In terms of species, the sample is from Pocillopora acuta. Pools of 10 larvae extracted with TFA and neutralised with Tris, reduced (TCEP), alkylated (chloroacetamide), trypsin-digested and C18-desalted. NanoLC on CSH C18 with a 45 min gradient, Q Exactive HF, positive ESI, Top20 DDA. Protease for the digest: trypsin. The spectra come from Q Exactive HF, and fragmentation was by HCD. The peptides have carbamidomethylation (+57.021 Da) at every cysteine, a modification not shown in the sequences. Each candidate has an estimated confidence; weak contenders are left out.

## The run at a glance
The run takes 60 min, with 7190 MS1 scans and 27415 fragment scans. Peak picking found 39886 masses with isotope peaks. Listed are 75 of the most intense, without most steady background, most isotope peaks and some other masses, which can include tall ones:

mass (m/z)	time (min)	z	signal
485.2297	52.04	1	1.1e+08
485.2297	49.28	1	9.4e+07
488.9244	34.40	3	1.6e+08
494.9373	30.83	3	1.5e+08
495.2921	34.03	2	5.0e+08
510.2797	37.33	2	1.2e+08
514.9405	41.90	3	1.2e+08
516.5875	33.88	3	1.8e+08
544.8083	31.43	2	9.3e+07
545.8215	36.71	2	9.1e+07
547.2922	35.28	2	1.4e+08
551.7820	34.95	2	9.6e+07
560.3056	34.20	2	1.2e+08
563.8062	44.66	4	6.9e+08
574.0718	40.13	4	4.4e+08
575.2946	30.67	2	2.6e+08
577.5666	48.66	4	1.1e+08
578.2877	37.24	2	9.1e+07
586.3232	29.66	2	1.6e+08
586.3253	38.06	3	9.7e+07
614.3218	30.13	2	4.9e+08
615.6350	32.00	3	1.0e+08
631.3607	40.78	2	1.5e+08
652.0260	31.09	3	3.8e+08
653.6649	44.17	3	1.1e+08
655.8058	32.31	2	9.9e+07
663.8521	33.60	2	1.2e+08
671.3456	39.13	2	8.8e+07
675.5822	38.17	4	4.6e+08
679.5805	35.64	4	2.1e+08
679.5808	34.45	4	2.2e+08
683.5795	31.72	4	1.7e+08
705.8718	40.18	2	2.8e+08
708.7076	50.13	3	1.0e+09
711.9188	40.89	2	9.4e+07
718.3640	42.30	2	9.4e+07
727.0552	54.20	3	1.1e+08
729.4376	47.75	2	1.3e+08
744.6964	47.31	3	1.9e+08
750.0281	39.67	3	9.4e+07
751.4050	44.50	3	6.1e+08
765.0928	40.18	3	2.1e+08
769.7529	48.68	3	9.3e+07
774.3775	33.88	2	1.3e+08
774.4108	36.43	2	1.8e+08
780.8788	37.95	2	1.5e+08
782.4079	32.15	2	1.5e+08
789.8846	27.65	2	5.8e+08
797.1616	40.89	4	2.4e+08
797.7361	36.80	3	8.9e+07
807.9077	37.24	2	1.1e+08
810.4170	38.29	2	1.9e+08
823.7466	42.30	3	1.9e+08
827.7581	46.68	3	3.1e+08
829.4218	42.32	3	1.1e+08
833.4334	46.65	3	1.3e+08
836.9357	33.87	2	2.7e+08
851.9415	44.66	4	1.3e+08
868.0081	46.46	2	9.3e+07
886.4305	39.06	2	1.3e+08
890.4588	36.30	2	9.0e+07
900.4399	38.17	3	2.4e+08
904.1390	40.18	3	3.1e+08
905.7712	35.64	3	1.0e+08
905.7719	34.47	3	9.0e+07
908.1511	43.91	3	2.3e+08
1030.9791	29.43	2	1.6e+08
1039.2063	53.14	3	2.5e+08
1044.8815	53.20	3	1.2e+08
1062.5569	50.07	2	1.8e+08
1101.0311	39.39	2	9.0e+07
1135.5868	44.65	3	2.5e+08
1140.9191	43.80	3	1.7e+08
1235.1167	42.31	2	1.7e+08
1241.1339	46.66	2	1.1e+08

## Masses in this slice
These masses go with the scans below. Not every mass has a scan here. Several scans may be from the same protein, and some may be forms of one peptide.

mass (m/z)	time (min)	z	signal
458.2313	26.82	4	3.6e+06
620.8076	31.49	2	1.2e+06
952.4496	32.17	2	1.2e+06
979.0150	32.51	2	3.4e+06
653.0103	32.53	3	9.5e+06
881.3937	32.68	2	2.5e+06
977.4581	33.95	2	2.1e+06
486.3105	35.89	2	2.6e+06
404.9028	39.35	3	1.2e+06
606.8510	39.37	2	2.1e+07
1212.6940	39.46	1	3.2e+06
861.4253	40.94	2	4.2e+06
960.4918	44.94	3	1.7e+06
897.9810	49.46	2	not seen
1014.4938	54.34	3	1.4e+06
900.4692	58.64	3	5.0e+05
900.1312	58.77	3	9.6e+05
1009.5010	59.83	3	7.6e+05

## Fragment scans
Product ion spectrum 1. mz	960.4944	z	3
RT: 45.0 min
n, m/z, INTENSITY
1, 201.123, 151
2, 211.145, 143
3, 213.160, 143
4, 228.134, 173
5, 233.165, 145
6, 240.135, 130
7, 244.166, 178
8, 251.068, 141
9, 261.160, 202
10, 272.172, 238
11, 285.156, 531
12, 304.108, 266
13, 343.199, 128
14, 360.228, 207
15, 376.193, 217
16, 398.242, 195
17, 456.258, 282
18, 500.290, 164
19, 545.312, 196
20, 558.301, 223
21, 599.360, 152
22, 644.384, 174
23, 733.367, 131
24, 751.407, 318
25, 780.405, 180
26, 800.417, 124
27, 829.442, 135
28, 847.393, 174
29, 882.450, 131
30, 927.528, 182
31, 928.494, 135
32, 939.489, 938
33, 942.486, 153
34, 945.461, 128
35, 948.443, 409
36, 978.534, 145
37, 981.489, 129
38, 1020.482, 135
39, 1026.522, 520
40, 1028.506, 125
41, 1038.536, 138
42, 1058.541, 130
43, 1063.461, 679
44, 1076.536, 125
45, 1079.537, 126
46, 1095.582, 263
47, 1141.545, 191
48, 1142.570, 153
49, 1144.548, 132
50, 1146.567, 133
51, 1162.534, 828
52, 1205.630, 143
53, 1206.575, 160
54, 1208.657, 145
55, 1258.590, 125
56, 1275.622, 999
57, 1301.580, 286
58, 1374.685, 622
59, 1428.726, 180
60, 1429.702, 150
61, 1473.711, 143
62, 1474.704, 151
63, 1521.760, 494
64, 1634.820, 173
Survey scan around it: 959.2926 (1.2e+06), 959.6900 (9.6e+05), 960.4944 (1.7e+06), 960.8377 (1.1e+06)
Interpretation: QGGLIVVDNVLLNGSVCDPEEIATNPR (confidence 0.60); or something else (confidence 0.40)
Annotation:
- 272.172: y2
- 558.301: y5
- 978.534: b10-NH3
- 1026.522: y9
- 1141.545: y10
- 1301.580: y11
Apparently also in the isolation window: GQVLFVLVDTNIEDNSR [z=2] - b3 285.156, y3 376.193, b4 398.242, b5 545.312, y7 847.393, y8 948.443, y9 1063.461, y10 1162.534, y11 1275.622, y12 1374.685, y13 1521.760

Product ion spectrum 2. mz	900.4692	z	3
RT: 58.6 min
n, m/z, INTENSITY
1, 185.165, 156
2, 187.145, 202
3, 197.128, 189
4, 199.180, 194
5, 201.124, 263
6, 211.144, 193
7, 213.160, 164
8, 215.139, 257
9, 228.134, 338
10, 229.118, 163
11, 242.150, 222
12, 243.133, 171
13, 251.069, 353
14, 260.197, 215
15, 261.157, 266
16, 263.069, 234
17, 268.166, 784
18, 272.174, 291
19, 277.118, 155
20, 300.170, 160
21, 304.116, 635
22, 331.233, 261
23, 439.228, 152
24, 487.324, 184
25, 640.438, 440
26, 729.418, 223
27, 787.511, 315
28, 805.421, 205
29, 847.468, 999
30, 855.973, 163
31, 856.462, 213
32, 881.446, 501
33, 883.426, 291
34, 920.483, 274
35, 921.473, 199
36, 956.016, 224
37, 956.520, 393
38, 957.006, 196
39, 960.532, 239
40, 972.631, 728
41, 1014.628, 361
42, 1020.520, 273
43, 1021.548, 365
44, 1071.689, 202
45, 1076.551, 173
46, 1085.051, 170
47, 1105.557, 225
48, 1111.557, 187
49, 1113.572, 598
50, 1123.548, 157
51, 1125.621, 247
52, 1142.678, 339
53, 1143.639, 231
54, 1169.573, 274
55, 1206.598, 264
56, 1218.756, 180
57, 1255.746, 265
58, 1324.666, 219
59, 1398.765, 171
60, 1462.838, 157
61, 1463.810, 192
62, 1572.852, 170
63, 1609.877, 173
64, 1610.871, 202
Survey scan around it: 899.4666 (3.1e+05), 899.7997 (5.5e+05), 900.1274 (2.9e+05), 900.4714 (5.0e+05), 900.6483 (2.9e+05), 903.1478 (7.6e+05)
Interpretation: ATLWGEEAETFDEFVGKFPVLALK with an M+2 precursor (confidence 0.99)
Annotation:
- 260.197: y2
- 268.166: b3-H2O
- 331.233: y3
- 640.438: y6
- 787.511: y7
- 847.468: y15-NH3 2+
- 855.973: y15 2+
- 920.483: y16 2+
- 956.016: y17 2+
- 956.520: y17 2+ isotope
- 972.631: y9
- 1020.520: y18 2+
- 1071.689: y10
- 1076.551: y19-NH3 2+
- 1085.051: y19 2+
- 1113.572: y20 2+
- 1206.598: y21 2+
- 1218.756: y11
- 1462.838: y13
- 1609.877: y14
- 1610.871: y14 isotope

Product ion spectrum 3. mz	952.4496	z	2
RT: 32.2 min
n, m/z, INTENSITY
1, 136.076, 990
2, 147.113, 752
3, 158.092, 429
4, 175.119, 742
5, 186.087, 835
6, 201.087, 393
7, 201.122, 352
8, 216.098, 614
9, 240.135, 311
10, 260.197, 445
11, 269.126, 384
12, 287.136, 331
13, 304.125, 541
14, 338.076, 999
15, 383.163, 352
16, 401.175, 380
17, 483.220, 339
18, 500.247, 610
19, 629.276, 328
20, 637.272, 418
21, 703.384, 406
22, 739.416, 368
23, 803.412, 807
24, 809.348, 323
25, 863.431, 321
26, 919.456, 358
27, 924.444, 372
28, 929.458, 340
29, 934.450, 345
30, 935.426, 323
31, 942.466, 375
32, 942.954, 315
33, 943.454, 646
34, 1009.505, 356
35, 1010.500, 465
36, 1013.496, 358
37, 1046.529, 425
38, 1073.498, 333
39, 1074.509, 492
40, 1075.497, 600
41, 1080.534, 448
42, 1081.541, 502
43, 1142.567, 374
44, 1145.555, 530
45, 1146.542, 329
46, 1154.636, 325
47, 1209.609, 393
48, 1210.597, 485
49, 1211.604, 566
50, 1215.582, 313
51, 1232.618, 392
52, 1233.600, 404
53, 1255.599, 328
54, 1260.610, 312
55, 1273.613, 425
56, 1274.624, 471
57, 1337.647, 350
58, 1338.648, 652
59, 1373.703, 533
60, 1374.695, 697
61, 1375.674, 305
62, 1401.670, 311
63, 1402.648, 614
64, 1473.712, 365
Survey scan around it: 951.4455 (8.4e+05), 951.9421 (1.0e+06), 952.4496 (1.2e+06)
Interpretation: not identified

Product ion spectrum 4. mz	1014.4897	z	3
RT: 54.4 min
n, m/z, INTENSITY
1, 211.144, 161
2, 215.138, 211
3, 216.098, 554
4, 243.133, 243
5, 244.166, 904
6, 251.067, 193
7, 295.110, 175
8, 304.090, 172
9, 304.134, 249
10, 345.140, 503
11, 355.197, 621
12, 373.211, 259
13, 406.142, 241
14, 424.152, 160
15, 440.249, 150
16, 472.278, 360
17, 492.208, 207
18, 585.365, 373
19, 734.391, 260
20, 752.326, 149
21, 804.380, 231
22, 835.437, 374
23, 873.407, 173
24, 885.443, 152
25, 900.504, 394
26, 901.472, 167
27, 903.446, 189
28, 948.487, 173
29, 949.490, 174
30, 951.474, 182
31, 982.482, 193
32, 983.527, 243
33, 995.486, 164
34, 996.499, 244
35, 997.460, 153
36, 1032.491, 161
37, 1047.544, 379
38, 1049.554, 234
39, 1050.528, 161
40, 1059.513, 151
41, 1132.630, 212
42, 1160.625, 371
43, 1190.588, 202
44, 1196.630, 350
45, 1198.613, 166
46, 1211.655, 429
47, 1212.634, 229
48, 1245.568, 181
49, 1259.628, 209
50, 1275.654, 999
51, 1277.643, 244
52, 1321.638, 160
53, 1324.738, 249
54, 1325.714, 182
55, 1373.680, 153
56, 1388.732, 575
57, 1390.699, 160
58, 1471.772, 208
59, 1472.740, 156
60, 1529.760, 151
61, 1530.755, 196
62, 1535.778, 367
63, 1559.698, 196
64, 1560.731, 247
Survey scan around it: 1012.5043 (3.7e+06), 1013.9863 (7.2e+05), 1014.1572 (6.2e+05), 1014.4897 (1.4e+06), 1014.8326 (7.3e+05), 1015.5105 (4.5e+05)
Interpretation: VGSPVTLGSCDGDVSQWVFTLTGGLM[Oxidation]NVK with an M+1 precursor (confidence 0.45); or VGSPVTLGSCDGDVSQ[Deamidated]WVFTLTGGLM[Oxidation]NVK (confidence 0.15); or something else (confidence 0.40)
Annotation, assuming the first:
- 440.249: b5
- 734.391: y7
- 835.437: y8
- 1049.554: y10
- 1132.630: y11-CH4SO
- 1196.630: y11
- 1559.698: b16

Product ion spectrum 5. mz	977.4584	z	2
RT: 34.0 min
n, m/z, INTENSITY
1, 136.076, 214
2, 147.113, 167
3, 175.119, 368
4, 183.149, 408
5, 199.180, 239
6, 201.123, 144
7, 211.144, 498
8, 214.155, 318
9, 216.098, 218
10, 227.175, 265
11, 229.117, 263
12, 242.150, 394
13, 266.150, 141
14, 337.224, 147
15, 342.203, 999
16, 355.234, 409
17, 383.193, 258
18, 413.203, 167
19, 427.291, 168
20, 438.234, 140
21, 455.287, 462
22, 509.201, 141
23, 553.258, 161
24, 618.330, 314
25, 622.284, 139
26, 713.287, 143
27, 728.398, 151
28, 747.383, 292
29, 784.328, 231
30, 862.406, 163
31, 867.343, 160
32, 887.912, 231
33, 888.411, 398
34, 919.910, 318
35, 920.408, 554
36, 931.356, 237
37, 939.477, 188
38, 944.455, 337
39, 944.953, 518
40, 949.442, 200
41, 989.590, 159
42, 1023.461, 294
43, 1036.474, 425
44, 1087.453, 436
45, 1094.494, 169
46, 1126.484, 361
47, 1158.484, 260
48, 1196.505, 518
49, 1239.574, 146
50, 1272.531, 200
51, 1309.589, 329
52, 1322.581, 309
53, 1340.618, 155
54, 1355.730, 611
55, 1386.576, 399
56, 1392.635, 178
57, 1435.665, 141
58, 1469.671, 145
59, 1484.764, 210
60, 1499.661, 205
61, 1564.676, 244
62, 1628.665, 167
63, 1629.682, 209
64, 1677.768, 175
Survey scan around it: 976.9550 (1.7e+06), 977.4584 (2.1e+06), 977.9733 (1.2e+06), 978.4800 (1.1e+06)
Interpretation: LPLGDM[Oxidation]LCSSDEAQLMR with an M+2 precursor (confidence 0.99)
Annotation:
- 175.119: y1
- 183.149: a2
- 211.144: b2
- 383.193: int PLGD
- 747.383: y6
- 862.406: y7
- 887.912: y16-CH4SO 2+
- 888.411: y16-CH4SO 2+ isotope
- 919.910: y16 2+
- 920.408: y16 2+ isotope
- 944.455: precursor-CH4SO 2+
- 944.953: precursor-CH4SO 2+ isotope
- 949.442: y8
- 1036.474: y9
- 1196.505: y10
- 1309.589: y11
- 1392.635: y12-CH4SO
- 1564.676: y14-CH4SO
- 1628.665: y14
- 1629.682: y14 isotope
- 1677.768: y15-CH4SO

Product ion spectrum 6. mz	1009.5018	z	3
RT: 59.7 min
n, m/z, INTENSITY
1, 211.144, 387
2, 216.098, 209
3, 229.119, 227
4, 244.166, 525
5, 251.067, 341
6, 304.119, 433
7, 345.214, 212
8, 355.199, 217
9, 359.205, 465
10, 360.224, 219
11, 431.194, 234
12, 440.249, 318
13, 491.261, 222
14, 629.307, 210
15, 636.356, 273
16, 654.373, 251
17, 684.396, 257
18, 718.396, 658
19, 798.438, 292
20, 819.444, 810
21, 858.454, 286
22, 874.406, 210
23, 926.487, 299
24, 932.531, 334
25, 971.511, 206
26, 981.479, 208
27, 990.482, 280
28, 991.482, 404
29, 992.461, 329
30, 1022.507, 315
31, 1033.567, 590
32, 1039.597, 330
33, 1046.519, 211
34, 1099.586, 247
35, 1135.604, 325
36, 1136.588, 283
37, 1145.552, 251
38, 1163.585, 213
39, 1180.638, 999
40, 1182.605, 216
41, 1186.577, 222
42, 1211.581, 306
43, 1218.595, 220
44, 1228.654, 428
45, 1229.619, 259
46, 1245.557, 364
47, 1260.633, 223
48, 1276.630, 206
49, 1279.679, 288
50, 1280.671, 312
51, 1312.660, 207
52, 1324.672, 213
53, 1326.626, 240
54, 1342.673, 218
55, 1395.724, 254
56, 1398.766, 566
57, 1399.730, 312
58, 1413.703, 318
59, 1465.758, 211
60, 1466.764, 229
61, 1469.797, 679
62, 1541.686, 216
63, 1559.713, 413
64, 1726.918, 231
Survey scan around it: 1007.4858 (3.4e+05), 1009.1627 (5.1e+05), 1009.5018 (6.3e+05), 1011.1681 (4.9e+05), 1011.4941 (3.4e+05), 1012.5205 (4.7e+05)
Interpretation: VGSPVTLGSCDGDVSQWVFTLTGGLMNVK with an M+2 precursor (confidence 0.90)
Annotation:
- 216.098: int TGG
- 360.224: y3
- 440.249: b5
- 491.261: y4
- 654.373: b7
- 718.396: y7
- 798.438: b9
- 819.444: y8
- 932.531: y9
- 1033.567: y10
- 1180.638: y11
- 1245.557: b13
- 1342.673: y25 2+
- 1465.758: y13
- 1466.764: y13 isotope
- 1541.686: b16-H2O
- 1559.713: b16

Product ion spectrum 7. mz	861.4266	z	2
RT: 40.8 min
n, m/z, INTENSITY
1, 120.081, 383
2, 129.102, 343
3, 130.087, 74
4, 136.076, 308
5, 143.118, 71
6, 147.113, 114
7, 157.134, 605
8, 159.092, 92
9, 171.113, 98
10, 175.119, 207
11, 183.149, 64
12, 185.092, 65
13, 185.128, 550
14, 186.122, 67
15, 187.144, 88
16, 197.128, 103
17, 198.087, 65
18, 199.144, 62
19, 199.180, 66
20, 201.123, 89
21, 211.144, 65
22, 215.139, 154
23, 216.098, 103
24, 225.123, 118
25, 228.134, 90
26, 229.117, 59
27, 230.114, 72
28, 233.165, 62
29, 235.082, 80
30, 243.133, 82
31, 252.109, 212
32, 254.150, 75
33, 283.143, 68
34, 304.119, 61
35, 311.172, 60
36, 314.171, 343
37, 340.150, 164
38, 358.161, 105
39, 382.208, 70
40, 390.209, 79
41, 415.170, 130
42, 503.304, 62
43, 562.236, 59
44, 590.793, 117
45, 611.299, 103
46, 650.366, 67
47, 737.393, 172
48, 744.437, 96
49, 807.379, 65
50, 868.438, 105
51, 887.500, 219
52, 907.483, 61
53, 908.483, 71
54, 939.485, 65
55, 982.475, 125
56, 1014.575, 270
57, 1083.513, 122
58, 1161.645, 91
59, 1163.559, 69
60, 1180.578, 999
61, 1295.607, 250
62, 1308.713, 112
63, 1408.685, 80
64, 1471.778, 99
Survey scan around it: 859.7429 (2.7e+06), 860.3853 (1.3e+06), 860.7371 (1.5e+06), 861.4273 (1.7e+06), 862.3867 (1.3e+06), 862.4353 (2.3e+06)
Interpretation: AIELDPTNMSFLTNR (confidence 0.99)
Annotation:
- 120.081: imm F
- 157.134: a2
- 175.119: y1
- 185.128: b2
- 187.144: int LT-CO
- 197.128: int LT-H2O
- 198.087: int TN-H2O
- 201.123: int LD-CO
- 215.139: int LT
- 216.098: int TN
- 225.123: int IE-H2O
- 229.117: int LD
- 243.133: int IE
- 314.171: b3
- 340.150: int ELD-H2O
- 358.161: int ELD
- 390.209: y3
- 590.793: y10 2+
- 650.366: y5
- 737.393: y6
- 868.438: y7
- 982.475: y8
- 1163.559: y10-NH3
- 1180.578: y10
- 1295.607: y11
- 1408.685: y12

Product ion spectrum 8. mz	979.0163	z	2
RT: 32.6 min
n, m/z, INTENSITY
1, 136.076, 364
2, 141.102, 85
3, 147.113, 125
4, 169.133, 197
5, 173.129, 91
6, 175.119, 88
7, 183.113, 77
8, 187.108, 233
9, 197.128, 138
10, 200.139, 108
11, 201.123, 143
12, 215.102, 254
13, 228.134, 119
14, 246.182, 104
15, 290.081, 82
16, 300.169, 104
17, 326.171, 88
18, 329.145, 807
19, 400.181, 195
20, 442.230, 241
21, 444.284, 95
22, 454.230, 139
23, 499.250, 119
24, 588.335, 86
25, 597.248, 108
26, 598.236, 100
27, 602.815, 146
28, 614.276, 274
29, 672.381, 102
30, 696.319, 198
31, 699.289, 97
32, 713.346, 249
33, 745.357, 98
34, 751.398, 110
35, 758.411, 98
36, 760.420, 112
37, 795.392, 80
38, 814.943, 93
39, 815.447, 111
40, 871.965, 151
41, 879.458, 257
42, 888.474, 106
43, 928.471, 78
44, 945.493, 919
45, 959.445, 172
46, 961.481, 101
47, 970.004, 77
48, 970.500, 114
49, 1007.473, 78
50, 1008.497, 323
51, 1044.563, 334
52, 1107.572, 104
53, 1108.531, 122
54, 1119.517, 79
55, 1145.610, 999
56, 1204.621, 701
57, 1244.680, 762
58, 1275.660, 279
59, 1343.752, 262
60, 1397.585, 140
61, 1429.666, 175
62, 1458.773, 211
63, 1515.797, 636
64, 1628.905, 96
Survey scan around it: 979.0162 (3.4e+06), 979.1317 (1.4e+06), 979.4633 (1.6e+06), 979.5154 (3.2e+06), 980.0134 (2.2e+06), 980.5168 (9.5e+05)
Interpretation: DVNLGDVVTVGQCRPLSK (confidence 0.99)
Annotation:
- 147.113: y1
- 187.108: a2
- 200.139: int NL-CO
- 215.102: b2
- 228.134: int NL
- 329.145: b3
- 400.181: int NLGD
- 442.230: b4
- 444.284: y4
- 499.250: b5
- 597.248: b6-NH3
- 614.276: b6
- 672.381: y12 2+
- 696.319: b7-NH3
- 713.346: b7
- 758.411: y14 2+
- 760.420: y6
- 795.392: b8-NH3
- 814.943: y15 2+
- 815.447: y15 2+ isotope
- 871.965: y16 2+
- 888.474: y7
- 928.471: y8-NH3
- 945.493: y8
- 970.004: precursor-H2O 2+
- 970.500: precursor-NH3 2+
- 1044.563: y9
- 1145.610: y10
- 1244.680: y11
- 1343.752: y12
- 1458.773: y13
- 1515.797: y14
Apparently also in the isolation window: VTEDGKETFTCEYVAPVEGAYQVDVK [z=3] - b2 201.123, y2 246.182, y5 588.335, y6 751.398, y8 879.458, b9 1007.473, y9 1008.497, y10 1107.572, y11 1204.621, y12 1275.660, b12 1397.585

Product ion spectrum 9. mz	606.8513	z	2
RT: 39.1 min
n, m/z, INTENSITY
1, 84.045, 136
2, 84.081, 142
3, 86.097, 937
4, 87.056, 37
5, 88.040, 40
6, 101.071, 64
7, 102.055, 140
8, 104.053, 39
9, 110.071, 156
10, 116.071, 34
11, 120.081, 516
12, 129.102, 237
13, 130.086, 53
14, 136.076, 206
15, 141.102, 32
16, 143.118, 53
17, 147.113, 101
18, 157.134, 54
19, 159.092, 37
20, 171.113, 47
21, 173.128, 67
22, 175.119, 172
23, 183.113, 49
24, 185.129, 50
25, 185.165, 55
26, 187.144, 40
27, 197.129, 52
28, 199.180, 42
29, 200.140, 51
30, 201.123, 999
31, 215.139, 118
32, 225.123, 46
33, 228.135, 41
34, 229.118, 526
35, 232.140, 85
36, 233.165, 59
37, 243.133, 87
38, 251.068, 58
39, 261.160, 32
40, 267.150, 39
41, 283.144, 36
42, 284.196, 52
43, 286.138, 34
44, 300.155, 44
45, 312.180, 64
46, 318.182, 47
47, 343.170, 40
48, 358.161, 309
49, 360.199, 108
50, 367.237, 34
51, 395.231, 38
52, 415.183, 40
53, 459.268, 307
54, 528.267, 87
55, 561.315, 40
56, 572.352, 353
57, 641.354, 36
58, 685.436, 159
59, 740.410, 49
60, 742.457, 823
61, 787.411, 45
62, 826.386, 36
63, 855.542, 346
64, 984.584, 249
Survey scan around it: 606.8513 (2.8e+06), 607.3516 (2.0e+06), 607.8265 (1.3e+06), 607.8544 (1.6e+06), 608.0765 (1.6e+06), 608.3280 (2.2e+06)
Interpretation: DIELGLIVQGR (confidence 0.99)
Annotation:
- 84.045: imm E-H2O
- 86.097: imm L/I
- 88.040: a1
- 101.071: imm Q
- 102.055: imm E
- 143.118: int LG-CO
- 171.113: int LG
- 175.119: y1
- 200.140: int VQ-CO
- 201.123: a2
- 215.139: int IE-CO
- 225.123: int IE-H2O
- 228.135: int VQ
- 229.118: b2
- 232.140: y2
- 243.133: int IE
- 284.196: int LGL
- 300.155: int ELG
- 343.170: y3-NH3
- 358.161: b3
- 360.199: y3
- 459.268: y4
- 528.267: b5
- 572.352: y5
- 641.354: b6
- 685.436: y6
- 742.457: y7
- 855.542: y8
- 984.584: y9

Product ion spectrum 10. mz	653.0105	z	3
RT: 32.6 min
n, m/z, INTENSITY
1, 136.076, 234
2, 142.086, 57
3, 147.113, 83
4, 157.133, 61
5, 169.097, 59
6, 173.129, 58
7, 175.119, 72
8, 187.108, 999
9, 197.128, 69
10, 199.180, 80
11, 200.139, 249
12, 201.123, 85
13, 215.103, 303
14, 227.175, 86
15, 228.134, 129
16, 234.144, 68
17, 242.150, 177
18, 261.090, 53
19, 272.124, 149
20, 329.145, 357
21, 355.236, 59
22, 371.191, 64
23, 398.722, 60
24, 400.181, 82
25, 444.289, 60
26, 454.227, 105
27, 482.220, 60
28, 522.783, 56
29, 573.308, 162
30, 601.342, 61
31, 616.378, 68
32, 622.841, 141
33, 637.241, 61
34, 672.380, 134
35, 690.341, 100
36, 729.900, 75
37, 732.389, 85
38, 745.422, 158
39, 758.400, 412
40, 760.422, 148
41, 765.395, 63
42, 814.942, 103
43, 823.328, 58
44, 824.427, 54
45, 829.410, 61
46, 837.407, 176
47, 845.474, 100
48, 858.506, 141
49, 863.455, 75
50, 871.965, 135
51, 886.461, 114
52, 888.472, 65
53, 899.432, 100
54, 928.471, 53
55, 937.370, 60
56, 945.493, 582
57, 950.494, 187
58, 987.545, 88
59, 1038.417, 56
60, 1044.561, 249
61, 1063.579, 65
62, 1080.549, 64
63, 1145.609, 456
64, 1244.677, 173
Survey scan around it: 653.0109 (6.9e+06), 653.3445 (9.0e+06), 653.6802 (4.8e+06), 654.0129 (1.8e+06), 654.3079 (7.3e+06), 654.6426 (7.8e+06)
The same neutral mass as scan 8, in a different charge state and at about the same time. Shared peaks include scan 8's y8, y9, y10, y11, y12 2+, y14 2+, y15 2+ and y16 2+.
Interpretation: DVNLGDVVTVGQCRPLSK (confidence 0.99)
Annotation:
- 147.113: y1
- 173.129: int VT-CO
- 187.108: a2
- 200.139: int NL-CO
- 201.123: int VT
- 215.103: b2
- 228.134: int NL
- 234.144: y2
- 272.124: int GDV
- 329.145: b3
- 371.191: int GDVV
- 400.181: int NLGD
- 482.220: b5-NH3
- 522.783: y9 2+
- 573.308: y10 2+
- 622.841: y11 2+
- 672.380: y12 2+
- 758.400: y14 2+
- 814.942: y15 2+
- 863.455: y16-NH3 2+
- 871.965: y16 2+
- 888.472: y7
- 928.471: y8-NH3
- 945.493: y8
- 1044.561: y9
- 1145.609: y10
- 1244.677: y11

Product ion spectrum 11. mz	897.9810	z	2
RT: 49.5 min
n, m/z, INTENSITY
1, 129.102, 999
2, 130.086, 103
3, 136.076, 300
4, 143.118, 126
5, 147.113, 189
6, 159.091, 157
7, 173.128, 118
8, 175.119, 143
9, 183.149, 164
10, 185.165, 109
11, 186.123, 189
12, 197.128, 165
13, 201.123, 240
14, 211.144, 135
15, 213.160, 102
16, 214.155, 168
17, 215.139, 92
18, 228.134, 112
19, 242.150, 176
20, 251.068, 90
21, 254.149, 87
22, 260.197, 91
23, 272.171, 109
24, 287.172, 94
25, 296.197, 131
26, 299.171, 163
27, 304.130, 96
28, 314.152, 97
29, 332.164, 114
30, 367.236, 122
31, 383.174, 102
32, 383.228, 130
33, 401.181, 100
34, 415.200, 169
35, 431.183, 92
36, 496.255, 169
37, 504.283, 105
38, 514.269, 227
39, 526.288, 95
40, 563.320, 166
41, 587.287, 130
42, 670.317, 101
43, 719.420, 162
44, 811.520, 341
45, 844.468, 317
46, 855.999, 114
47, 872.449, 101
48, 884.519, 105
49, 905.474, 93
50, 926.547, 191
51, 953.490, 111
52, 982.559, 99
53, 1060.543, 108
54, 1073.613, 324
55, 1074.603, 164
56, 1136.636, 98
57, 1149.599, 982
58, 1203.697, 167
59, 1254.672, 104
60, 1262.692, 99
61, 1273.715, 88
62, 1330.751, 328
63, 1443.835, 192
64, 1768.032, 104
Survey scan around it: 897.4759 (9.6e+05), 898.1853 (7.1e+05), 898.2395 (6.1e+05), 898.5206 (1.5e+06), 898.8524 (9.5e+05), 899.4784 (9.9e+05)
Interpretation: VTISMIPFADGVTIAMK with an M+1 precursor (confidence 0.90)
Annotation:
- 129.102: y1-H2O
- 130.086: y1-NH3
- 147.113: y1
- 173.128: a2
- 201.123: b2
- 296.197: b3-H2O
- 332.164: y3-NH3
- 383.228: b4-H2O
- 514.269: b5-H2O
- 563.320: y5
- 719.420: y7
- 905.474: y9
- 1149.599: y11
- 1262.692: y12

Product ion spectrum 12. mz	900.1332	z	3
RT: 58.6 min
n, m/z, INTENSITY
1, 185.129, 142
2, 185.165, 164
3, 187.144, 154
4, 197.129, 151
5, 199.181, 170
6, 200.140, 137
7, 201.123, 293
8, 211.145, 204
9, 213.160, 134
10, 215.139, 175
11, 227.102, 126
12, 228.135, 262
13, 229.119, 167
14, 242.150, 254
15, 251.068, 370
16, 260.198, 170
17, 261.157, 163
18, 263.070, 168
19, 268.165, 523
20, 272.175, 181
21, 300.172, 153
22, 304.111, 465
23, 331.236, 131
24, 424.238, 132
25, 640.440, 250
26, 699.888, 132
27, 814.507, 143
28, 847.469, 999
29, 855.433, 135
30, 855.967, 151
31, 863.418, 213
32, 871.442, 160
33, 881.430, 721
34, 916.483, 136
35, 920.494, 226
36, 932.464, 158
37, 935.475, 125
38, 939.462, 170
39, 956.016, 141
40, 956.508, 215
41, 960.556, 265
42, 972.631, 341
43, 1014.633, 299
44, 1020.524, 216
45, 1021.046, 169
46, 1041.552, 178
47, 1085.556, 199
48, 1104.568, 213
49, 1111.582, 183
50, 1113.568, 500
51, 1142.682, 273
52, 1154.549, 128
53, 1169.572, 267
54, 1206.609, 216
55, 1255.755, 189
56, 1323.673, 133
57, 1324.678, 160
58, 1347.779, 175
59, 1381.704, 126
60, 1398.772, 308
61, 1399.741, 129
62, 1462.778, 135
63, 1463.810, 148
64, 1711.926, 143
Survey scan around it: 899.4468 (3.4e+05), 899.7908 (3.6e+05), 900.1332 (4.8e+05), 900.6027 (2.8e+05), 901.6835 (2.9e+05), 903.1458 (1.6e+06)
Interpretation: ATLWGEEAETFDEFVGKFPVLALK with an M+1 precursor (confidence 0.90)
Annotation:
- 260.198: y2
- 268.165: b3-H2O
- 331.236: y3
- 640.440: y6
- 847.469: y15-NH3 2+
- 855.967: y15 2+
- 920.494: y16 2+
- 956.016: y17 2+
- 972.631: y9
- 1020.524: y18 2+
- 1104.568: y20-H2O 2+
- 1113.568: y20 2+
- 1206.609: y21 2+
- 1347.779: y12

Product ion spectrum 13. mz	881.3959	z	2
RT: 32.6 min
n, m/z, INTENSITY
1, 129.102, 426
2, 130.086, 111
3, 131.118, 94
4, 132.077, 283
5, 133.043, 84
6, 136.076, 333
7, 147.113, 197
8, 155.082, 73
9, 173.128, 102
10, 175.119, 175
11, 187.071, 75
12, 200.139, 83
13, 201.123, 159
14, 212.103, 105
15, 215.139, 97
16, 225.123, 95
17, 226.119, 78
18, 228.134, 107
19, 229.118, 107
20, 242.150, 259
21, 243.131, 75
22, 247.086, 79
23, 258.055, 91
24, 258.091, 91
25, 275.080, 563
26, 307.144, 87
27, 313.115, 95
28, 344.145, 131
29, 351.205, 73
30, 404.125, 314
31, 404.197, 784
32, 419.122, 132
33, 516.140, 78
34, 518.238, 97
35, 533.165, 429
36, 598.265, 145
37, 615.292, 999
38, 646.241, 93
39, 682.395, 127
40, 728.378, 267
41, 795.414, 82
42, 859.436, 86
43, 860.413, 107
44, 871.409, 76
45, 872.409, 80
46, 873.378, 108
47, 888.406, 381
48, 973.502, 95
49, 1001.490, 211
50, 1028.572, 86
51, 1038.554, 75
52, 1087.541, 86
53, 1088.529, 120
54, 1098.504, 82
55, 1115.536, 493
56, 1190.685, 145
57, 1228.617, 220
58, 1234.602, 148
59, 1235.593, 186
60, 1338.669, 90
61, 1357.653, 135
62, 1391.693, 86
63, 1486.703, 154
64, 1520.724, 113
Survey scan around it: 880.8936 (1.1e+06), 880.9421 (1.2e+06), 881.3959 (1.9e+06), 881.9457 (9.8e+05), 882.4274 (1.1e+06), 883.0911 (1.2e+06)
Interpretation: NCEEINLCLPNPCK with an M+1 precursor (confidence 0.90)
Annotation:
- 129.102: y1-H2O
- 130.086: y1-NH3
- 133.043: imm C(cam)
- 147.113: y1
- 200.139: int IN-CO
- 212.103: int PN
- 228.134: int IN
- 247.086: a2
- 258.055: b2-NH3
- 258.091: int PC
- 275.080: b2
- 307.144: y2
- 404.125: b3
- 404.197: y3
- 419.122: int CEE
- 516.140: b4-NH3
- 518.238: y4
- 533.165: b4
- 598.265: y5-NH3
- 615.292: y5
- 728.378: y6
- 873.378: b7
- 888.406: y7
- 1001.490: y8
- 1098.504: y9-NH3
- 1115.536: y9
- 1228.617: y10
- 1357.653: y11
- 1486.703: y12

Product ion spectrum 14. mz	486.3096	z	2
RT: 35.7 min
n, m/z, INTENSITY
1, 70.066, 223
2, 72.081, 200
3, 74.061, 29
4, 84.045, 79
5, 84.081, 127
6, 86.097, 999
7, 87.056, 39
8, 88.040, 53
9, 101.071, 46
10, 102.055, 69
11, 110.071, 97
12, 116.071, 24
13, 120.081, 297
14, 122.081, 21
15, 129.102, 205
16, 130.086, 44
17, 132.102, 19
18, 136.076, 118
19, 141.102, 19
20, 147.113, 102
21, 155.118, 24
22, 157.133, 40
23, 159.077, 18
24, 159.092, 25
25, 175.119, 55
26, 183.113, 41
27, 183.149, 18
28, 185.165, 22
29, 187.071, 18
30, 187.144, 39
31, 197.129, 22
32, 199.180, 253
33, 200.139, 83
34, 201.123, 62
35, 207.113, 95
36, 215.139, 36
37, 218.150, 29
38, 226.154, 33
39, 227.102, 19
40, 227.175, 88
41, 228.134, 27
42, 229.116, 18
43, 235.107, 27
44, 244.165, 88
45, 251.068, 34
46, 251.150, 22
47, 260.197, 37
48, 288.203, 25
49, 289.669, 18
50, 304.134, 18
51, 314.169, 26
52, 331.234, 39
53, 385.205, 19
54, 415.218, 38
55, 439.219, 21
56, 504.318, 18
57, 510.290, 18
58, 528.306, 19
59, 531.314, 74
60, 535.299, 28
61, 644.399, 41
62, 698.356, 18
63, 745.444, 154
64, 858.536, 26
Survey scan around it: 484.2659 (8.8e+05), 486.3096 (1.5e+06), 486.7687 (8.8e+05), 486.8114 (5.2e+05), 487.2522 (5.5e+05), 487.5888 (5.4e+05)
Interpretation: LLTIAELAK (confidence 0.98)
Annotation:
- 74.061: imm T
- 84.045: imm E-H2O
- 84.081: imm K-NH3
- 86.097: imm L/I
- 102.055: imm E
- 129.102: y1-H2O
- 130.086: y1-NH3
- 147.113: y1
- 187.144: int LT-CO
- 197.129: int LT-H2O
- 199.180: a2
- 200.139: y2-H2O
- 201.123: y2-NH3
- 215.139: int LT
- 218.150: y2
- 227.175: b2
- 314.169: int IAE
- 331.234: y3
- 385.205: int AELA
- 415.218: int TIAE
- 531.314: y5
- 644.399: y6
- 745.444: y7
- 858.536: y8

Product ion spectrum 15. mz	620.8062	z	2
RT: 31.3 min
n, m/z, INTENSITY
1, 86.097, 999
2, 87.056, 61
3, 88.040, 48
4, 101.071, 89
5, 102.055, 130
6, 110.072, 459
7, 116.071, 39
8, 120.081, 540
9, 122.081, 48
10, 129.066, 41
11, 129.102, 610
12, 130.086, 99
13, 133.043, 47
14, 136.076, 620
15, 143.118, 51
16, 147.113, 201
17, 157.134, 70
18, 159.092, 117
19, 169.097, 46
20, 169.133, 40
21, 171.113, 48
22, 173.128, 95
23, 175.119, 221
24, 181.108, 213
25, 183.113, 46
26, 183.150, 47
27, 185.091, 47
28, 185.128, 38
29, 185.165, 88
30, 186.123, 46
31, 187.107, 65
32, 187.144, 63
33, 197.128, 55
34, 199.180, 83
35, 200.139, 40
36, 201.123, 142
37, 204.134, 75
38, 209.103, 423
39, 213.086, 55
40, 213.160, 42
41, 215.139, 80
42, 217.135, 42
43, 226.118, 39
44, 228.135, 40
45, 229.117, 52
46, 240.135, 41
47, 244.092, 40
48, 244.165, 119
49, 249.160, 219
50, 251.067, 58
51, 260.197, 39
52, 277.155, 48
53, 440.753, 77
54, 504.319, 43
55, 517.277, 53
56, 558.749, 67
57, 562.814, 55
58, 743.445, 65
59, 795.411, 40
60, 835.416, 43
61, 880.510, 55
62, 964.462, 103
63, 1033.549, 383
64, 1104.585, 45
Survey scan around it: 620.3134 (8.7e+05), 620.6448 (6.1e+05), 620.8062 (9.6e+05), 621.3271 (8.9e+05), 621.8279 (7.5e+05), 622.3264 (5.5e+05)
Interpretation: YLEEDSPFLK (confidence 0.99)
Annotation:
- 86.097: imm L/I
- 88.040: imm D
- 102.055: imm E
- 120.081: imm F
- 129.102: y1-H2O
- 130.086: y1-NH3
- 136.076: imm Y
- 147.113: y1
- 249.160: a2
- 260.197: y2
- 277.155: b2
- 504.319: y4
- 835.416: y7
- 964.462: y8

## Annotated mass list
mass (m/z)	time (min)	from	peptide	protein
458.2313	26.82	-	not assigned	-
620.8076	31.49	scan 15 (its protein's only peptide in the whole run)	YLEEDSPFLK	carnitine O-palmitoyltransferase (A0A3M6TKT8) (rests on one peptide)
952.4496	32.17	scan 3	not assigned	-
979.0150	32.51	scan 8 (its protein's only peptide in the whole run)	DVNLGDVVTVGQCRPLSK	Small ribosomal subunit protein uS17 (A0A3M6UVM8) (rests on one peptide)
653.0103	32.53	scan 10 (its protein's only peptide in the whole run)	DVNLGDVVTVGQCRPLSK	Small ribosomal subunit protein uS17 (A0A3M6UVM8) (rests on one peptide)
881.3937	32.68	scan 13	NCEEINLCLPNPCK with an M+1 precursor	EGF-like domain-containing protein (A0AAU9XTU8)
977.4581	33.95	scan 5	LPLGDM[Oxidation]LCSSDEAQLMR with an M+2 precursor	Uncharacterized protein (A0AAU9VV09)
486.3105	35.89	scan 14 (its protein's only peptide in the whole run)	LLTIAELAK	PLAT domain-containing protein (A0A3M6UF09) (rests on one peptide)
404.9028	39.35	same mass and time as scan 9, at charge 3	DIELGLIVQGR	Uncharacterized protein (A0A3M6T7L0)
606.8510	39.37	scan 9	DIELGLIVQGR	Uncharacterized protein (A0A3M6T7L0)
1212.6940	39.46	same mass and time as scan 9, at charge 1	DIELGLIVQGR	Uncharacterized protein (A0A3M6T7L0)
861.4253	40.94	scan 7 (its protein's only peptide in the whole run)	AIELDPTNMSFLTNR	Stress-induced-phosphoprotein 1 (A0AAU9XH26) (rests on one peptide)
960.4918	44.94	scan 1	QGGLIVVDNVLLNGSVCDPEEIATNPR (uncertain)	Uncharacterized protein (A0AAU9VV09), if the peptide is right
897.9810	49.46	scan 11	VTISMIPFADGVTIAMK with an M+1 precursor	Uncharacterized protein (A0AAU9VV09)
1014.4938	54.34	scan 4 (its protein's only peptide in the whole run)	VGSPVTLGSCDGDVSQWVFTLTGGLM[Oxidation]NVK with an M+1 precursor (only a guess)	PLAT domain-containing protein (A0A3M6UF09), if the peptide is right (rests on one peptide)
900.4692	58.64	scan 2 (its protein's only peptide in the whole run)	ATLWGEEAETFDEFVGKFPVLALK with an M+2 precursor	Replication protein A subunit (A0A3M6U4M4) (rests on one peptide)
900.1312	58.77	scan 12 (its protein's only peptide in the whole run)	ATLWGEEAETFDEFVGKFPVLALK with an M+1 precursor	Replication protein A subunit (A0A3M6U4M4) (rests on one peptide)
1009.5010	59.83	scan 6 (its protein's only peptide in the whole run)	VGSPVTLGSCDGDVSQWVFTLTGGLMNVK with an M+2 precursor	PLAT domain-containing protein (A0A3M6UF09) (rests on one peptide)

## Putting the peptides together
- Scans 5 and 11: 2 peptides of Uncharacterized protein (PMEA_00017078, A0AAU9VV09, Pocillopora meandrina). These scans cover residues 73-89 and 243-259 of its 260 residues. Scan 1 may belong here too.
- Scans 6 and 14: 2 peptides of PLAT domain-containing protein (pdam_00019065, A0A3M6UF09, Pocillopora damicornis). These scans cover residues 851-859 and 1973-2001 of its 2282 residues. Scan 4 may belong here too.